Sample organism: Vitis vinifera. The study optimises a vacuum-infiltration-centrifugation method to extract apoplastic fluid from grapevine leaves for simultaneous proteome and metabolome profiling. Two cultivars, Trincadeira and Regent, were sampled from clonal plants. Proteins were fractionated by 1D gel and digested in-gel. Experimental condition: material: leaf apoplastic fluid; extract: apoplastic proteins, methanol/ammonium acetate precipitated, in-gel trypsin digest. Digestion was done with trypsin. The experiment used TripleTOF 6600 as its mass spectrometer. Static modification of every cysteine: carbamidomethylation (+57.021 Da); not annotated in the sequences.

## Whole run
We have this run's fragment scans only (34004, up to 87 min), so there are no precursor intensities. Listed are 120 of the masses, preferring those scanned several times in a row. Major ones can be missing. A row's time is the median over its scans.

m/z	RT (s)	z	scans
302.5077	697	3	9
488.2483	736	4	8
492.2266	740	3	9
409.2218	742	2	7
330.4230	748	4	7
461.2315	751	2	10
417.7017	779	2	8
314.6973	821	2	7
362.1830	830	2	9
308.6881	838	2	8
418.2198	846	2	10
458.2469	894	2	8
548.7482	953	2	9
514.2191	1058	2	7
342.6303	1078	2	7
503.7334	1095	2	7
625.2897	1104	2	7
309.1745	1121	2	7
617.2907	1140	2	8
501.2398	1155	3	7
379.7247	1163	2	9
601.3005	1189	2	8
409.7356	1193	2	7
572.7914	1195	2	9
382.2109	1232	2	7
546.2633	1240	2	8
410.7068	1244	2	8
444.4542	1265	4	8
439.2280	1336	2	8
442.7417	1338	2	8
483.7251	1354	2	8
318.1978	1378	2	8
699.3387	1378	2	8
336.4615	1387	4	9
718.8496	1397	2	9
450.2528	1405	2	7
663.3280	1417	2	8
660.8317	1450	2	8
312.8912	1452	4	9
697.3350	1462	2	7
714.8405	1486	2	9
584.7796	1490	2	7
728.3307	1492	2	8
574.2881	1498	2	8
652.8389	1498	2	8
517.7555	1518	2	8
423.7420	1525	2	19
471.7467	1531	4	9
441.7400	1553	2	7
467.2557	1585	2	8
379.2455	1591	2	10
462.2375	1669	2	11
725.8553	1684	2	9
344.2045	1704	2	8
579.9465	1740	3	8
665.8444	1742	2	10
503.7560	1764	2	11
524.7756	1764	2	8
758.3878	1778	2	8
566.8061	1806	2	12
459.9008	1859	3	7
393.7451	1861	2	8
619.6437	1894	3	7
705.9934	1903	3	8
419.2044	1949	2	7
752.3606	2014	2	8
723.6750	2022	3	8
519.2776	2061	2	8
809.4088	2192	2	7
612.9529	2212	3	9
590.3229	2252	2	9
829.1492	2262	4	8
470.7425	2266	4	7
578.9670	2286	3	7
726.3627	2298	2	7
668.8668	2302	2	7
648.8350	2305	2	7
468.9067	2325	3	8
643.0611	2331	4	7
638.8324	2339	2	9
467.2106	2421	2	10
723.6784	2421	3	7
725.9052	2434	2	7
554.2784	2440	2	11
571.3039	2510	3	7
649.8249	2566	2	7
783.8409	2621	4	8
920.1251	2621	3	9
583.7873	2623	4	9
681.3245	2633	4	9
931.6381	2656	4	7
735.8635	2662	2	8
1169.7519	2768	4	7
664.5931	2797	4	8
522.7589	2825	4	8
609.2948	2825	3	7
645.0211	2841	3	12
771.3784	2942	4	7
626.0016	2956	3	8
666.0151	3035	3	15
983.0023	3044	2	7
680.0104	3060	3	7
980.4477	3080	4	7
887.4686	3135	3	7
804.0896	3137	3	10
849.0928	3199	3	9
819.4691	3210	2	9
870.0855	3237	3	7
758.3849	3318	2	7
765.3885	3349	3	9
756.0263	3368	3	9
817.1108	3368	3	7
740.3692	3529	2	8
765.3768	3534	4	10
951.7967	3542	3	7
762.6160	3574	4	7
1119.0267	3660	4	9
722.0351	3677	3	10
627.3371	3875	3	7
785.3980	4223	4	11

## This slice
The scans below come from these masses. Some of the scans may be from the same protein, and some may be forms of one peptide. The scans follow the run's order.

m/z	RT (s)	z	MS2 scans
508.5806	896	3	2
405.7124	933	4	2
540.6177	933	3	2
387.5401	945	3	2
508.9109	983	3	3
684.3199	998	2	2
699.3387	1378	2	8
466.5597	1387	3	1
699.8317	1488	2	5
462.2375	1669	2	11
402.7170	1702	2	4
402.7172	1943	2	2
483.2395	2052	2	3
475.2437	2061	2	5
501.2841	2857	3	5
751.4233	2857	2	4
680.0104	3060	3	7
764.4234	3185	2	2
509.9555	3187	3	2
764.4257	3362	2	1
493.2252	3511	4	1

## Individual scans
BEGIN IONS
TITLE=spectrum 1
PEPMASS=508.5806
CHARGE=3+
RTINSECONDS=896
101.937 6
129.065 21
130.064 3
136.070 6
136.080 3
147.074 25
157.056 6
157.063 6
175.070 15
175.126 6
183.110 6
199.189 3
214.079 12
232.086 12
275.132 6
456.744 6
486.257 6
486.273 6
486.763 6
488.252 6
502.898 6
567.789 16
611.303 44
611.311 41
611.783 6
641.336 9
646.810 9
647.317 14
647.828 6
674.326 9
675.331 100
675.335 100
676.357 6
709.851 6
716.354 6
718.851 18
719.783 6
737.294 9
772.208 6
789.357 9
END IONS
Putative peptide: SSGASYNAQGVNGRR - 0.99
Source protein: Protein EXORDIUM-like 2 (EXL2_4, A0A438GFQ5)
Ion assignments:
175.126 y1
486.257 y9(2+)
567.789 y10(2+)
611.311 y11(2+)
646.810 y12(2+)
675.335 y13(2+)
718.851 y14(2+)
175.070 b2
232.086 b3
675.331 b14(2+)
641.336 y6-17
709.851 y14-18(2+)
157.063 b2-18
214.079 b3-18
147.074 a2
502.898 precursor-17(3+)
129.065 int GA
486.763 y9(2+) M+1
647.317 y12(2+) M+1
647.828 y12(2+) M+2

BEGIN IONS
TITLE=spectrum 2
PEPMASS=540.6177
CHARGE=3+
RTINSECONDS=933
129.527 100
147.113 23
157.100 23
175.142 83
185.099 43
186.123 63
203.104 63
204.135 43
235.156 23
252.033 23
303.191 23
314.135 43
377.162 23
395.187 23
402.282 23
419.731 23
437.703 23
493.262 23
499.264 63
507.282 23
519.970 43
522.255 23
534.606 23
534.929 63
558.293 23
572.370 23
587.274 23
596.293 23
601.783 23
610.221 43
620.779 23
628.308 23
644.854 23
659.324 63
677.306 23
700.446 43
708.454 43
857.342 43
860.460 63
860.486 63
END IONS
Putative peptide: TTEKYHGGSSAVVVGK - 0.99
Source protein: Protein EXORDIUM-like 2 (EXL2_4, A0A438GFQ5)
Ion assignments:
147.113 y1
204.135 y2
402.282 y4
572.370 y6
860.486 y10
499.264 y11(2+)
644.854 y13(2+)
203.104 b2
437.703 b8(2+)
659.324 b13(2+)
186.123 y2-18
314.135 b3-18
534.606 precursor-18(3+)
534.929 precursor-17(3+)
157.100 int VG
522.255 int TEKY

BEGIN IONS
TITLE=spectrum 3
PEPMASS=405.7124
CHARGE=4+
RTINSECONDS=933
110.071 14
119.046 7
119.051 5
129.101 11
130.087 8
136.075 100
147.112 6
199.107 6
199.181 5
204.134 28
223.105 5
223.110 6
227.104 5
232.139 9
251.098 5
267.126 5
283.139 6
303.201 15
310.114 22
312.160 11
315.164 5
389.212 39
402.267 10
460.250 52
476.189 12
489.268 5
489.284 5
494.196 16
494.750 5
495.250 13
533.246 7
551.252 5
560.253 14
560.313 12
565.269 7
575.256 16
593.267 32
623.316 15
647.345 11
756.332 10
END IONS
Putative peptide: TTEKYHGGSSAVVVGK - 0.90
Source protein: Protein EXORDIUM-like 2 (EXL2_4, A0A438GFQ5)
Ion assignments:
147.112 y1
204.134 y2
303.201 y3
402.267 y4
460.250 b4
623.316 b5
312.160 b5(2+)
560.253 b11(2+)
129.101 y1-18
130.087 y1-17
551.252 b11-18(2+)
110.071 imm H
136.075 imm Y

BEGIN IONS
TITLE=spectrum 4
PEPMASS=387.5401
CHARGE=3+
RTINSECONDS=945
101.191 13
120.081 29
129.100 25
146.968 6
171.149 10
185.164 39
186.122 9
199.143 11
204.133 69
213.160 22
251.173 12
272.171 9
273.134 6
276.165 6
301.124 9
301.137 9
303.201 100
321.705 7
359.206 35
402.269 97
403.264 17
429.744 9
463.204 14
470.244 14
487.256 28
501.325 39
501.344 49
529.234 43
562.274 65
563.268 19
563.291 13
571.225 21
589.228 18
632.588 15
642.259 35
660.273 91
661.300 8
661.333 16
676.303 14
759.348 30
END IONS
Against scan 3, the neutral mass is about 459.22 Da lighter. Recurring here: scan 3's y2, y3 and y4.
Putative peptide: YHGGSSAVVVGK - 0.99
Source protein: Protein EXORDIUM-like 2 (EXL2_4, A0A438GFQ5)
Ion assignments:
204.133 y2
303.201 y3
402.269 y4
501.344 y5
251.173 y5(2+)
301.124 b2
589.228 b6
660.273 b7
759.348 b8
129.100 y1-18
186.122 y2-18
571.225 b6-18
642.259 b7-18
470.244 b10-18(2+)
273.134 a2
171.149 int VV-28
199.143 int VV

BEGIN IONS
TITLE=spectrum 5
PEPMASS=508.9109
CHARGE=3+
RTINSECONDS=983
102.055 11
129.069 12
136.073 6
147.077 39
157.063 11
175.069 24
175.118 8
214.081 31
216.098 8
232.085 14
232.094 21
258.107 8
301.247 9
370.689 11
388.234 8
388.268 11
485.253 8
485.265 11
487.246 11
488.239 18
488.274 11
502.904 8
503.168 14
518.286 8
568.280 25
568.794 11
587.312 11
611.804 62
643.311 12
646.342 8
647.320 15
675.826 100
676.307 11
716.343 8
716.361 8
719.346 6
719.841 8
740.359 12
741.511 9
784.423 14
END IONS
Putative peptide: SSGASYNAQGVN[+0.9840]GRR - 0.50; SSGASYN[+0.9840]AQGVNGRR - 0.25; SSGASYNAQ[+0.9840]GVNGRR - 0.10
Source protein: Protein EXORDIUM-like 2 (EXL2_4, A0A438GFQ5)
Ion assignments, taking the likeliest candidate:
175.118 y1
388.234 y3
568.280 y10(2+)
611.804 y11(2+)
647.320 y12(2+)
719.346 y14(2+)
175.069 b2
232.094 b3
675.826 b14(2+)
485.253 y4-18
157.063 b2-18
214.081 b3-18
147.077 a2
502.904 precursor-18(3+)
129.069 int GA
216.098 int SGA
136.073 imm Y
719.841 y14(2+) M+1

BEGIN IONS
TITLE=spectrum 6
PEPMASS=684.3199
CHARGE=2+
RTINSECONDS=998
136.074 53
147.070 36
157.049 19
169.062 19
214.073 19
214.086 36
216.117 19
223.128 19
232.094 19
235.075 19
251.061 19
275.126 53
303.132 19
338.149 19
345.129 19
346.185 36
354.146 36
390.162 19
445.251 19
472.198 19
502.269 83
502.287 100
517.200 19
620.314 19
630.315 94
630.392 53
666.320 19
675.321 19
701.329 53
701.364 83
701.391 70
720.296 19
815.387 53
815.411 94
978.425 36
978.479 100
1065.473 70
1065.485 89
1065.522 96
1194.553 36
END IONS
Putative peptide: SSGASYNAQGVNGR - 0.99
Source protein: Protein EXORDIUM-like 2 (EXL2_4, A0A438GFQ5)
Ion assignments:
346.185 y3
445.251 y4
502.269 y5
630.315 y6
701.364 y7
815.411 y8
978.479 y9
1065.522 y10
232.094 b3
303.132 b4
390.162 b5
214.086 b3-18
720.296 b8-18
675.321 precursor-18(2+)
136.074 imm Y

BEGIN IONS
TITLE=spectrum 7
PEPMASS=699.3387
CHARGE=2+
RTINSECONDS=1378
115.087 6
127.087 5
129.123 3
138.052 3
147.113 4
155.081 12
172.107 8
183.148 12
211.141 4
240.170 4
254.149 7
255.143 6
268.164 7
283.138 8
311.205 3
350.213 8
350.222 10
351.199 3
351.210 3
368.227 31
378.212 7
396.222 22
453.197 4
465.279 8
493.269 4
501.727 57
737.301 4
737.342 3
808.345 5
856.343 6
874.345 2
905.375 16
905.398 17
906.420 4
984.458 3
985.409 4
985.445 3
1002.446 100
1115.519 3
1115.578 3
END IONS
Putative peptide: GAGPLPPACCNGVK - 0.90
Source protein: Non-specific lipid-transfer protein (NLTP3, A0A438DZR4)
Ion assignments:
147.113 y1
737.301 y6
808.345 y7
905.398 y8
453.197 y8(2+)
1002.446 y9
501.727 y9(2+)
1115.519 y10
283.138 b4
396.222 b5
493.269 b6
985.409 y9-17
378.212 b5-18
255.143 a4
368.227 a5
465.279 a6
127.087 int GP-28
155.081 int GP
183.148 int PL-28
211.141 int PL
268.164 int GPL

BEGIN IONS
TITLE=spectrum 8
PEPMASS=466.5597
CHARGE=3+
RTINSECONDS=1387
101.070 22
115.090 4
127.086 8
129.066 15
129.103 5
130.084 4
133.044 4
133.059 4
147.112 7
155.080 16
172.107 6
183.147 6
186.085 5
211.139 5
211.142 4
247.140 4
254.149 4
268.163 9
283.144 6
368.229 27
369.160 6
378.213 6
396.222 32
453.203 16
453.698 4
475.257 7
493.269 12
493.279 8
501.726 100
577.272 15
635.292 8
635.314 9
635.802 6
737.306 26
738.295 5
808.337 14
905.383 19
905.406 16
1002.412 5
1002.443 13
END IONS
Same neutral mass as scan 7, at another charge and at about the same time. The peaks in common include that scan's b6, y1, y6, y7, y8, y8(2+), y9 and y9(2+).
Putative peptide: GAGPLPPACCNGVK - 0.99
Source protein: Non-specific lipid-transfer protein (NLTP3, A0A438DZR4)
Ion assignments:
147.112 y1
577.272 y5
737.306 y6
369.160 y6(2+)
808.337 y7
905.406 y8
453.203 y8(2+)
1002.443 y9
501.726 y9(2+)
635.314 y12(2+)
129.066 b2
186.085 b3
283.144 b4
396.222 b5
493.279 b6
129.103 y1-18
130.084 y1-17
378.213 b5-18
475.257 b6-18
101.070 a2
368.229 a5
127.086 int GP-28
155.080 int GP
183.147 int PL-28
211.142 int PL
268.163 int GPL
133.044 imm C(cam)
453.698 y8(2+) M+1

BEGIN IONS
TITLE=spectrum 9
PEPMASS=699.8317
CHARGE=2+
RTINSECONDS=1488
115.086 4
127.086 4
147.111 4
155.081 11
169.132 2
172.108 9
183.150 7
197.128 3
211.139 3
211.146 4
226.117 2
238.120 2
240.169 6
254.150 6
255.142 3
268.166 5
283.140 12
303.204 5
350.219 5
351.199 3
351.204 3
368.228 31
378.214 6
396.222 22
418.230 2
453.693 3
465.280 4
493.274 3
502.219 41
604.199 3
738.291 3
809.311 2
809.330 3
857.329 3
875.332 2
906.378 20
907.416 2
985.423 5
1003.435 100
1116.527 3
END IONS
Compared with scan 7, the neutral mass is about 0.99 Da heavier. The peaks in common include scan 7's b4, b5, b6 and y1. Shifted by that mass, divided by the ion's charge: scan 7's y6 to 738.291, y7 to 809.330, y8 to 906.378, y8(2+) to 453.693, y9 to 1003.435.
Putative peptide: GAGPLPPACCN[+0.9840]GVK - 0.99
Source protein: Non-specific lipid-transfer protein (NLTP3, A0A438DZR4)
Ion assignments:
147.111 y1
303.204 y3
418.230 y4
738.291 y6
809.330 y7
906.378 y8
453.693 y8(2+)
1003.435 y9
502.219 y9(2+)
1116.527 y10
283.140 b4
396.222 b5
493.274 b6
378.214 b5-18
255.142 a4
368.228 a5
465.280 a6
127.086 int GP-28
155.081 int GP
183.150 int PL-28
211.146 int PL
226.117 int AGP
268.166 int GPL

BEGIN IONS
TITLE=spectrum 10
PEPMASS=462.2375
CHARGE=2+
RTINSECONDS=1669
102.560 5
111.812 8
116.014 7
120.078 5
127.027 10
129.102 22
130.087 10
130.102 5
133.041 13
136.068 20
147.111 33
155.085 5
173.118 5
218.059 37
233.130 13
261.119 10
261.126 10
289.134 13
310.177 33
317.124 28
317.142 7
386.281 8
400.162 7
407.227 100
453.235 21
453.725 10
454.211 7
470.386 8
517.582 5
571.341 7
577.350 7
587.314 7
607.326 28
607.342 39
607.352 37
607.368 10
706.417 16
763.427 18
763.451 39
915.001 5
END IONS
Putative peptide: CGVSIPYK - 0.99
Source protein: Non-specific lipid-transfer protein (NLTP3, A0A438DZR4)
Ion assignments:
147.111 y1
310.177 y2
407.227 y3
607.342 y5
706.417 y6
763.427 y7
218.059 b2
317.124 b3
129.102 y1-18
130.087 y1-17
133.041 a1
289.134 a3
453.235 precursor-18(2+)
453.725 precursor-17(2+)
233.130 int PY-28
261.119 int PY

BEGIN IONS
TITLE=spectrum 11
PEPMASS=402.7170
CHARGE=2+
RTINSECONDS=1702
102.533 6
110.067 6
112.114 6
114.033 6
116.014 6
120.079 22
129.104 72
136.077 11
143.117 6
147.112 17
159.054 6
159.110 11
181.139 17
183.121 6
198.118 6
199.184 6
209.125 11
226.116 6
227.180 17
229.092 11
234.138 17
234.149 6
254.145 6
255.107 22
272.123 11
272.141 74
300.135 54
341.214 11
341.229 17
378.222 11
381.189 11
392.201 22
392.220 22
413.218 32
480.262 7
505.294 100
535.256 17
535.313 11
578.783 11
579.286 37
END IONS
Putative peptide: [+26.0157]-CLISASK - 0.85
Source protein: Non-specific lipid-transfer protein (NLTP3, A0A438DZR4)
Ion assignments:
147.112 y1
505.294 y5
300.135 b2
413.218 b3
129.104 y1-18
159.054 a1
272.141 a2

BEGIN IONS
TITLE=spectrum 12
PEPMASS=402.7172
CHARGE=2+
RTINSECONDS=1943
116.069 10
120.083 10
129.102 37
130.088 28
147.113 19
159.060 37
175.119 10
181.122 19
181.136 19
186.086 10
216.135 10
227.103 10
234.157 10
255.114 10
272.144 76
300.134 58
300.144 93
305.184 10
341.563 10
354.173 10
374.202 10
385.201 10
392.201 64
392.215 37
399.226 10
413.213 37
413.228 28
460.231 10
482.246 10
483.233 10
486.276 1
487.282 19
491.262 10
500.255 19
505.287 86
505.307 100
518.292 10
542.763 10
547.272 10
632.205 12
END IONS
The same precursor as scan 11, but 4 min later. Recurring here: scan 11's b2, b3 and y1.
Putative peptide: [+26.0157]-CLISASK - 0.85
Source protein: Non-specific lipid-transfer protein (NLTP3, A0A438DZR4)
Ion assignments:
147.113 y1
305.184 y3
392.215 y4
505.307 y5
300.134 b2
413.228 b3
500.255 b4
129.102 y1-18
130.088 y1-17
216.135 y2-18
374.202 y4-18
487.282 y5-18
482.246 b4-18
159.060 a1
272.144 a2

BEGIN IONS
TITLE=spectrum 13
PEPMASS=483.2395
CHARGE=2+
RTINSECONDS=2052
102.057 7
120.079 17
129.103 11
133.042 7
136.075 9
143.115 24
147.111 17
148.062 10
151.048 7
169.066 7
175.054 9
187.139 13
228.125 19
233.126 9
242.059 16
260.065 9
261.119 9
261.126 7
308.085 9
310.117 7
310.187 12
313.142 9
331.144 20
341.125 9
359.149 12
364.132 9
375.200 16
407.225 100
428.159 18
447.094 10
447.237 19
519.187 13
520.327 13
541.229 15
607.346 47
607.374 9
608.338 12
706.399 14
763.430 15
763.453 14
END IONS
Relative to scan 10, this peptide measures about 42.00 Da heavier. Shared peaks include that scan's y1, y3, y5 and y7. Moved by the same mass: scan 10's b2 to 260.065.
Putative peptide: [+42.0106]-CGVSIPYK - 0.90
Source protein: Non-specific lipid-transfer protein (NLTP3, A0A438DZR4)
Ion assignments:
147.111 y1
310.187 y2
407.225 y3
520.327 y4
607.346 y5
706.399 y6
763.430 y7
260.065 b2
359.149 b3
129.103 y1-18
242.059 b2-18
341.125 b3-18
428.159 b4-18
541.229 b5-18
175.054 a1
331.144 a3
233.126 int PY-28
261.119 int PY
133.042 imm C(cam)
136.075 imm Y

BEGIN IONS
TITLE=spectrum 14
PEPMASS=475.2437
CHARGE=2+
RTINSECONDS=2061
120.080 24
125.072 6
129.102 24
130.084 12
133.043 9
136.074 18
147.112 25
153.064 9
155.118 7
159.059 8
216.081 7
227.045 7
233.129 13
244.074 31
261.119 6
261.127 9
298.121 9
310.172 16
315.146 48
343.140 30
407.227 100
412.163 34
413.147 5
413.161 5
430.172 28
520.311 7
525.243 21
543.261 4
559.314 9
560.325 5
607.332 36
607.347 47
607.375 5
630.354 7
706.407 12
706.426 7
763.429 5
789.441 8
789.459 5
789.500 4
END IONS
Relative to scan 10, the neutral mass is about 26.01 Da heavier. The peaks in common include scan 10's y1, y2, y3, y5, y6 and y7. Shifted by that mass: scan 10's b2 to 244.074, b3 to 343.140.
Putative peptide: [+26.0157]-CGVSIPYK - 0.90
Source protein: Non-specific lipid-transfer protein (NLTP3, A0A438DZR4)
Ion assignments:
147.112 y1
310.172 y2
407.227 y3
520.311 y4
607.347 y5
706.407 y6
763.429 y7
244.074 b2
343.140 b3
430.172 b4
543.261 b5
129.102 y1-18
130.084 y1-17
412.163 b4-18
525.243 b5-18
159.059 a1
216.081 a2
315.146 a3
233.129 int PY-28
261.119 int PY
133.043 imm C(cam)
136.074 imm Y
413.161 b4-18 M+1

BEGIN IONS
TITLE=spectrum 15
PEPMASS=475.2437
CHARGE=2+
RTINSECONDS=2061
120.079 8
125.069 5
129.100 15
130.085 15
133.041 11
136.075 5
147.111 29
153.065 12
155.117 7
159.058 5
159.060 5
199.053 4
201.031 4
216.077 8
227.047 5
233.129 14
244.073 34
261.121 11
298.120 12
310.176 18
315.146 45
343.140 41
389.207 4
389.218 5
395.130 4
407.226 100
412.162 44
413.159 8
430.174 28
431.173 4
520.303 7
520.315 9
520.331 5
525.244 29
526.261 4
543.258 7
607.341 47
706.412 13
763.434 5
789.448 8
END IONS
Same precursor as scan 14 and at about the same time. Shared peaks include that scan's b5, y1, y2, y3, y4, y5, y6 and y7.
Putative peptide: [+26.0157]-CGVSIPYK - 0.90
Source protein: Non-specific lipid-transfer protein (NLTP3, A0A438DZR4)
Ion assignments:
147.111 y1
310.176 y2
407.226 y3
520.315 y4
607.341 y5
706.412 y6
763.434 y7
244.073 b2
343.140 b3
430.174 b4
543.258 b5
129.100 y1-18
130.085 y1-17
389.218 y3-18
412.162 b4-18
525.244 b5-18
159.058 a1
216.077 a2
315.146 a3
233.129 int PY-28
261.121 int PY
133.041 imm C(cam)
136.075 imm Y
413.159 b4-18 M+1
431.173 b4 M+1

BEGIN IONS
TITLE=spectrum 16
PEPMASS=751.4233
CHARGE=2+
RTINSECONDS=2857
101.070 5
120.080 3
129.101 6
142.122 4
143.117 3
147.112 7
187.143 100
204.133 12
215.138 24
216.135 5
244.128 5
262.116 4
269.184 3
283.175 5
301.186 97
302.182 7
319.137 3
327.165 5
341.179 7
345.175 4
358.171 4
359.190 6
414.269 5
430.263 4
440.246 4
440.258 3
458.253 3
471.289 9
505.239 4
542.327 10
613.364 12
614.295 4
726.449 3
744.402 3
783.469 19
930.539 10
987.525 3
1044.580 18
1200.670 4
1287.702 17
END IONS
Putative peptide: TISGVNFGLAAGLPGK - 0.99
Source protein: Non-specific lipid-transfer protein (NLTP3, A0A438DZR4)
Ion assignments:
147.112 y1
204.133 y2
301.186 y3
414.269 y4
471.289 y5
542.327 y6
613.364 y7
726.449 y8
783.469 y9
930.539 y10
1044.580 y11
1200.670 y13
1287.702 y14
215.138 b2
359.190 b4
129.101 y1-18
283.175 y3-18
341.179 b4-18
440.246 b5-18
187.143 a2
244.128 int SGV
262.116 int NF
319.137 int NFG
358.171 int SGVN
120.080 imm F

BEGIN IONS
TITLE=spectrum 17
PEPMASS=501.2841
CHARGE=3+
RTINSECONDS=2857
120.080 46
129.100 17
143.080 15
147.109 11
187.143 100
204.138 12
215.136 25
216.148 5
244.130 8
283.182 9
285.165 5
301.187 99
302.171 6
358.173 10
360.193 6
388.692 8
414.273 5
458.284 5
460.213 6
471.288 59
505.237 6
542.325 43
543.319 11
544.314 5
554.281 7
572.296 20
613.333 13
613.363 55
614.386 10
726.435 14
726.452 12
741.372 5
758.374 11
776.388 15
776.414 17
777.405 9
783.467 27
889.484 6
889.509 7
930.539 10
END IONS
The same neutral mass as scan 16, in a different charge state and at about the same time. Shared peaks include scan 16's y3, y4, y5, y6, y7, y8, y9 and y10.
Putative peptide: TISGVNFGLAAGLPGK - 0.99
Source protein: Non-specific lipid-transfer protein (NLTP3, A0A438DZR4)
Ion assignments:
147.109 y1
204.138 y2
301.187 y3
414.273 y4
471.288 y5
542.325 y6
613.363 y7
726.452 y8
783.467 y9
930.539 y10
215.136 b2
302.171 b3
572.296 b6
776.388 b8
889.484 b9
129.100 y1-18
554.281 b6-18
758.374 b8-18
187.143 a2
143.080 int AA
244.130 int SGV
358.173 int SGVN
120.080 imm F
543.319 y6 M+1
544.314 y6 M+2

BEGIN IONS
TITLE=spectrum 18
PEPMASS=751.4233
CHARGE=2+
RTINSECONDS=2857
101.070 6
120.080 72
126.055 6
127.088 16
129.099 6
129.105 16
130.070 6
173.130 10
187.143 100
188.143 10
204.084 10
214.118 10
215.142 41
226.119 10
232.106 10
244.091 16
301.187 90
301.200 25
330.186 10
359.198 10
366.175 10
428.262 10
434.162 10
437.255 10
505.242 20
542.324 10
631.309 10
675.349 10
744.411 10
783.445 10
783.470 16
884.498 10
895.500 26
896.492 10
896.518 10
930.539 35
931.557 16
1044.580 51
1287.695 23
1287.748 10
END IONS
The same precursor as scan 16 and at about the same time. Recurring here: that scan's b2, b4, y3, y6, y9, y10, y11 and y14.
Putative peptide: TISGVNFGLAAGLPGK - 0.90
Source protein: Non-specific lipid-transfer protein (NLTP3, A0A438DZR4)
Ion assignments:
301.187 y3
542.324 y6
783.470 y9
930.539 y10
1044.580 y11
1287.695 y14
215.142 b2
359.198 b4
129.099 y1-18
187.143 a2
214.118 int VN
120.080 imm F
931.557 y10 M+1

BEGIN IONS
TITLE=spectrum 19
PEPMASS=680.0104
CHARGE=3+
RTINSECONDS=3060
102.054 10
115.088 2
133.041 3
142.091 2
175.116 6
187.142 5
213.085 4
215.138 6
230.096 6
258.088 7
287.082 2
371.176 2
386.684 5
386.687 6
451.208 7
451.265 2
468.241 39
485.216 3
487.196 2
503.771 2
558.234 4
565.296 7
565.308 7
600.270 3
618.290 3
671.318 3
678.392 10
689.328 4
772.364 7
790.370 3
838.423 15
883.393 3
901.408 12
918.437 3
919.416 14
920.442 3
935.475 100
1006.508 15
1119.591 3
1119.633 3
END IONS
Putative peptide: LTCGSVATELAPCINYLR - 0.99
Source protein: Non-specific lipid-transfer protein (NLTP3, A0A438DZR4)
Ion assignments:
175.116 y1
451.265 y3
565.308 y4
678.392 y5
838.423 y6
935.475 y7
468.241 y7(2+)
1006.508 y8
1119.591 y9
215.138 b2
618.290 b6
689.328 b7
790.370 b8
919.416 b9
671.318 b7-18
772.364 b8-18
901.408 b9-18
187.142 a2
230.096 int PC-28
258.088 int PC
371.176 int PCI
485.216 int PCIN
102.054 imm E
133.041 imm C(cam)

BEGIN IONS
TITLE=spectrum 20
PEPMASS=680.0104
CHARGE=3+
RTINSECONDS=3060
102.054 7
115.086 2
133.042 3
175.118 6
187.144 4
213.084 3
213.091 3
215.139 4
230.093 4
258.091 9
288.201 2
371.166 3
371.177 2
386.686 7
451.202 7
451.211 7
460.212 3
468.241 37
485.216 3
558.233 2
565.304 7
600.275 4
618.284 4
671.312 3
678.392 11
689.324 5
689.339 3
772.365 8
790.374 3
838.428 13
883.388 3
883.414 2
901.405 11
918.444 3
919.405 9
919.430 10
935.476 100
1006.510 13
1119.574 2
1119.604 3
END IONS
Same precursor as scan 19 and at about the same time. The peaks in common include scan 19's y1, y4, y5, y6, y7, y7(2+), y8 and y9.
Putative peptide: LTCGSVATELAPCINYLR - 0.99
Source protein: Non-specific lipid-transfer protein (NLTP3, A0A438DZR4)
Ion assignments:
175.118 y1
288.201 y2
565.304 y4
678.392 y5
838.428 y6
935.476 y7
468.241 y7(2+)
1006.510 y8
1119.604 y9
215.139 b2
618.284 b6
689.324 b7
790.374 b8
919.430 b9
918.444 y7-17
600.275 b6-18
671.312 b7-18
772.365 b8-18
901.405 b9-18
187.144 a2
230.093 int PC-28
258.091 int PC
371.177 int PCI
485.216 int PCIN
102.054 imm E
133.042 imm C(cam)

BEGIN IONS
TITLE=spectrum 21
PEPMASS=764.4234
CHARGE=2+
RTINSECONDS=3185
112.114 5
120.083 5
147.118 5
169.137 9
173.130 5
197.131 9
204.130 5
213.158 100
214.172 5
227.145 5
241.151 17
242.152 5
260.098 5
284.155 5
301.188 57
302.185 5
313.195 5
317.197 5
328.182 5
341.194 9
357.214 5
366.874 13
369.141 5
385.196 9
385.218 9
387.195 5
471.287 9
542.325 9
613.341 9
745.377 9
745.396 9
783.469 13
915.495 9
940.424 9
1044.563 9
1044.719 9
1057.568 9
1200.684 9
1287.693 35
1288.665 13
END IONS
Against scan 16, this peptide measures about 26.00 Da heavier. Recurring here: scan 16's y2, y3, y5, y6, y9, y11, y13 and y14.
Putative peptide: [+26.0157]-TISGVNFGLAAGLPGK - 0.75
Source protein: Non-specific lipid-transfer protein (NLTP3, A0A438DZR4), if the peptide is right
Ion assignments:
147.118 y1
204.130 y2
301.188 y3
471.287 y5
542.325 y6
783.469 y9
1044.563 y11
1200.684 y13
1287.693 y14
241.151 b2
328.182 b3
385.218 b4
745.396 b7
915.495 b9
1057.568 b11
284.155 y3-17
213.158 a2
357.214 a4
242.152 int GLA
120.083 imm F

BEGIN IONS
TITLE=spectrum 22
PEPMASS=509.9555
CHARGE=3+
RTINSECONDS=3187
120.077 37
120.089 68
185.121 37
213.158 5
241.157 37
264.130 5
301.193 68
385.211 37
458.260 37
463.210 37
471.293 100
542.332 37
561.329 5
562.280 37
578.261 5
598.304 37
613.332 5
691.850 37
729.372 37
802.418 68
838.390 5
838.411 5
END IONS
Putative peptide: [+26.0157]-TISGVNFGLAAGLPGK - 0.35
Source protein: Non-specific lipid-transfer protein (NLTP3, A0A438DZR4), if the peptide is right
Ion assignments:
301.193 y3
471.293 y5
542.332 y6
241.157 b2
385.211 b4
802.418 b8
213.158 a2

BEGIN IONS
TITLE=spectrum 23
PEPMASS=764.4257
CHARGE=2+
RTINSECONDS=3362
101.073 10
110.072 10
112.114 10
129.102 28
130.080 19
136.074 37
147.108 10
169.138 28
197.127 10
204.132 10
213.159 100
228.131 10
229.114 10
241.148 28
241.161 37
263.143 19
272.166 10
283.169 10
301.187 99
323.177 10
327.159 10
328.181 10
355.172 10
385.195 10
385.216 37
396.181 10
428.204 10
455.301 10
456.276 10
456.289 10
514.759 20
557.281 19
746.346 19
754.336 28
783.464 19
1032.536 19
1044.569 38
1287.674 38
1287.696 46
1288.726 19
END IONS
Compared with scan 16, this peptide measures about 26.00 Da heavier. Recurring here: that scan's y1, y2, y3, y9, y11 and y14. Shifted by that mass: that scan's b2 to 241.148.
Putative peptide: [+26.0157]-TISGVNFGLAAGLPGK - 0.75
Source protein: Non-specific lipid-transfer protein (NLTP3, A0A438DZR4), if the peptide is right
Ion assignments:
147.108 y1
204.132 y2
301.187 y3
783.464 y9
1044.569 y11
1287.696 y14
241.148 b2
328.181 b3
385.216 b4
129.102 y1-18
130.080 y1-17
283.169 y3-18
213.159 a2

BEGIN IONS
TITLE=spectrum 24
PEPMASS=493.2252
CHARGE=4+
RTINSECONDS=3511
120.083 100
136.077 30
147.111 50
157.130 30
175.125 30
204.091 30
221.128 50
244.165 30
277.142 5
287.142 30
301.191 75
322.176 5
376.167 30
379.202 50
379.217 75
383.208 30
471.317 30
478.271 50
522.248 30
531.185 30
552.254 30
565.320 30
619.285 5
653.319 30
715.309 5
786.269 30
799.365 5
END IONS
Putative peptide: not identified

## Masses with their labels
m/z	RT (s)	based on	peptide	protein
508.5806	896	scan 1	SSGASYNAQGVNGRR	Protein EXORDIUM-like 2 (A0A438GFQ5)
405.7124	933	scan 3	TTEKYHGGSSAVVVGK	Protein EXORDIUM-like 2 (A0A438GFQ5)
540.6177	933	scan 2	TTEKYHGGSSAVVVGK	Protein EXORDIUM-like 2 (A0A438GFQ5)
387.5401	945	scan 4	YHGGSSAVVVGK	Protein EXORDIUM-like 2 (A0A438GFQ5)
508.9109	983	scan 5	SSGASYNAQGVN[+0.9840]GRR (site uncertain)	Protein EXORDIUM-like 2 (A0A438GFQ5)
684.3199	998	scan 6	SSGASYNAQGVNGR	Protein EXORDIUM-like 2 (A0A438GFQ5)
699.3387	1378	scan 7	GAGPLPPACCNGVK	NLTP3
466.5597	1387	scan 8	GAGPLPPACCNGVK	NLTP3
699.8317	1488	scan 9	GAGPLPPACCN[+0.9840]GVK	NLTP3
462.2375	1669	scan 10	CGVSIPYK	NLTP3
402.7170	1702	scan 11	[+26.0157]-CLISASK	NLTP3
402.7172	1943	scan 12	[+26.0157]-CLISASK	NLTP3
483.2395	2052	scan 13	[+42.0106]-CGVSIPYK	NLTP3
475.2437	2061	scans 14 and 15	[+26.0157]-CGVSIPYK	NLTP3
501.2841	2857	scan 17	TISGVNFGLAAGLPGK	NLTP3
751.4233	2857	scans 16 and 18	TISGVNFGLAAGLPGK	NLTP3
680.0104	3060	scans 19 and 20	LTCGSVATELAPCINYLR	NLTP3
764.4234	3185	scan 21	[+26.0157]-TISGVNFGLAAGLPGK (uncertain)	NLTP3, if the peptide is right
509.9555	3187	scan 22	[+26.0157]-TISGVNFGLAAGLPGK (only a guess)	NLTP3, if the peptide is right
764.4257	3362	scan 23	[+26.0157]-TISGVNFGLAAGLPGK (uncertain)	NLTP3, if the peptide is right
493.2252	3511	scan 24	not assigned	-

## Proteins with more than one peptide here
- Scans 1, 2, 3, 4, 5 and 6: 4 peptides of Protein EXORDIUM-like 2 (EXL2_4, A0A438GFQ5). These scans cover residues 164-179 and 342-356 of its 374 residues.
- Scans 7, 8, 9, 10, 11, 12, 13, 14, 15, 16, 17, 18, 19 and 20: 5 peptides of Non-specific lipid-transfer protein (NLTP3, A0A438DZR4). These scans cover residues 49-80 and 98-128 of its 153 residues. Scans 21, 22 and 23 may belong here too.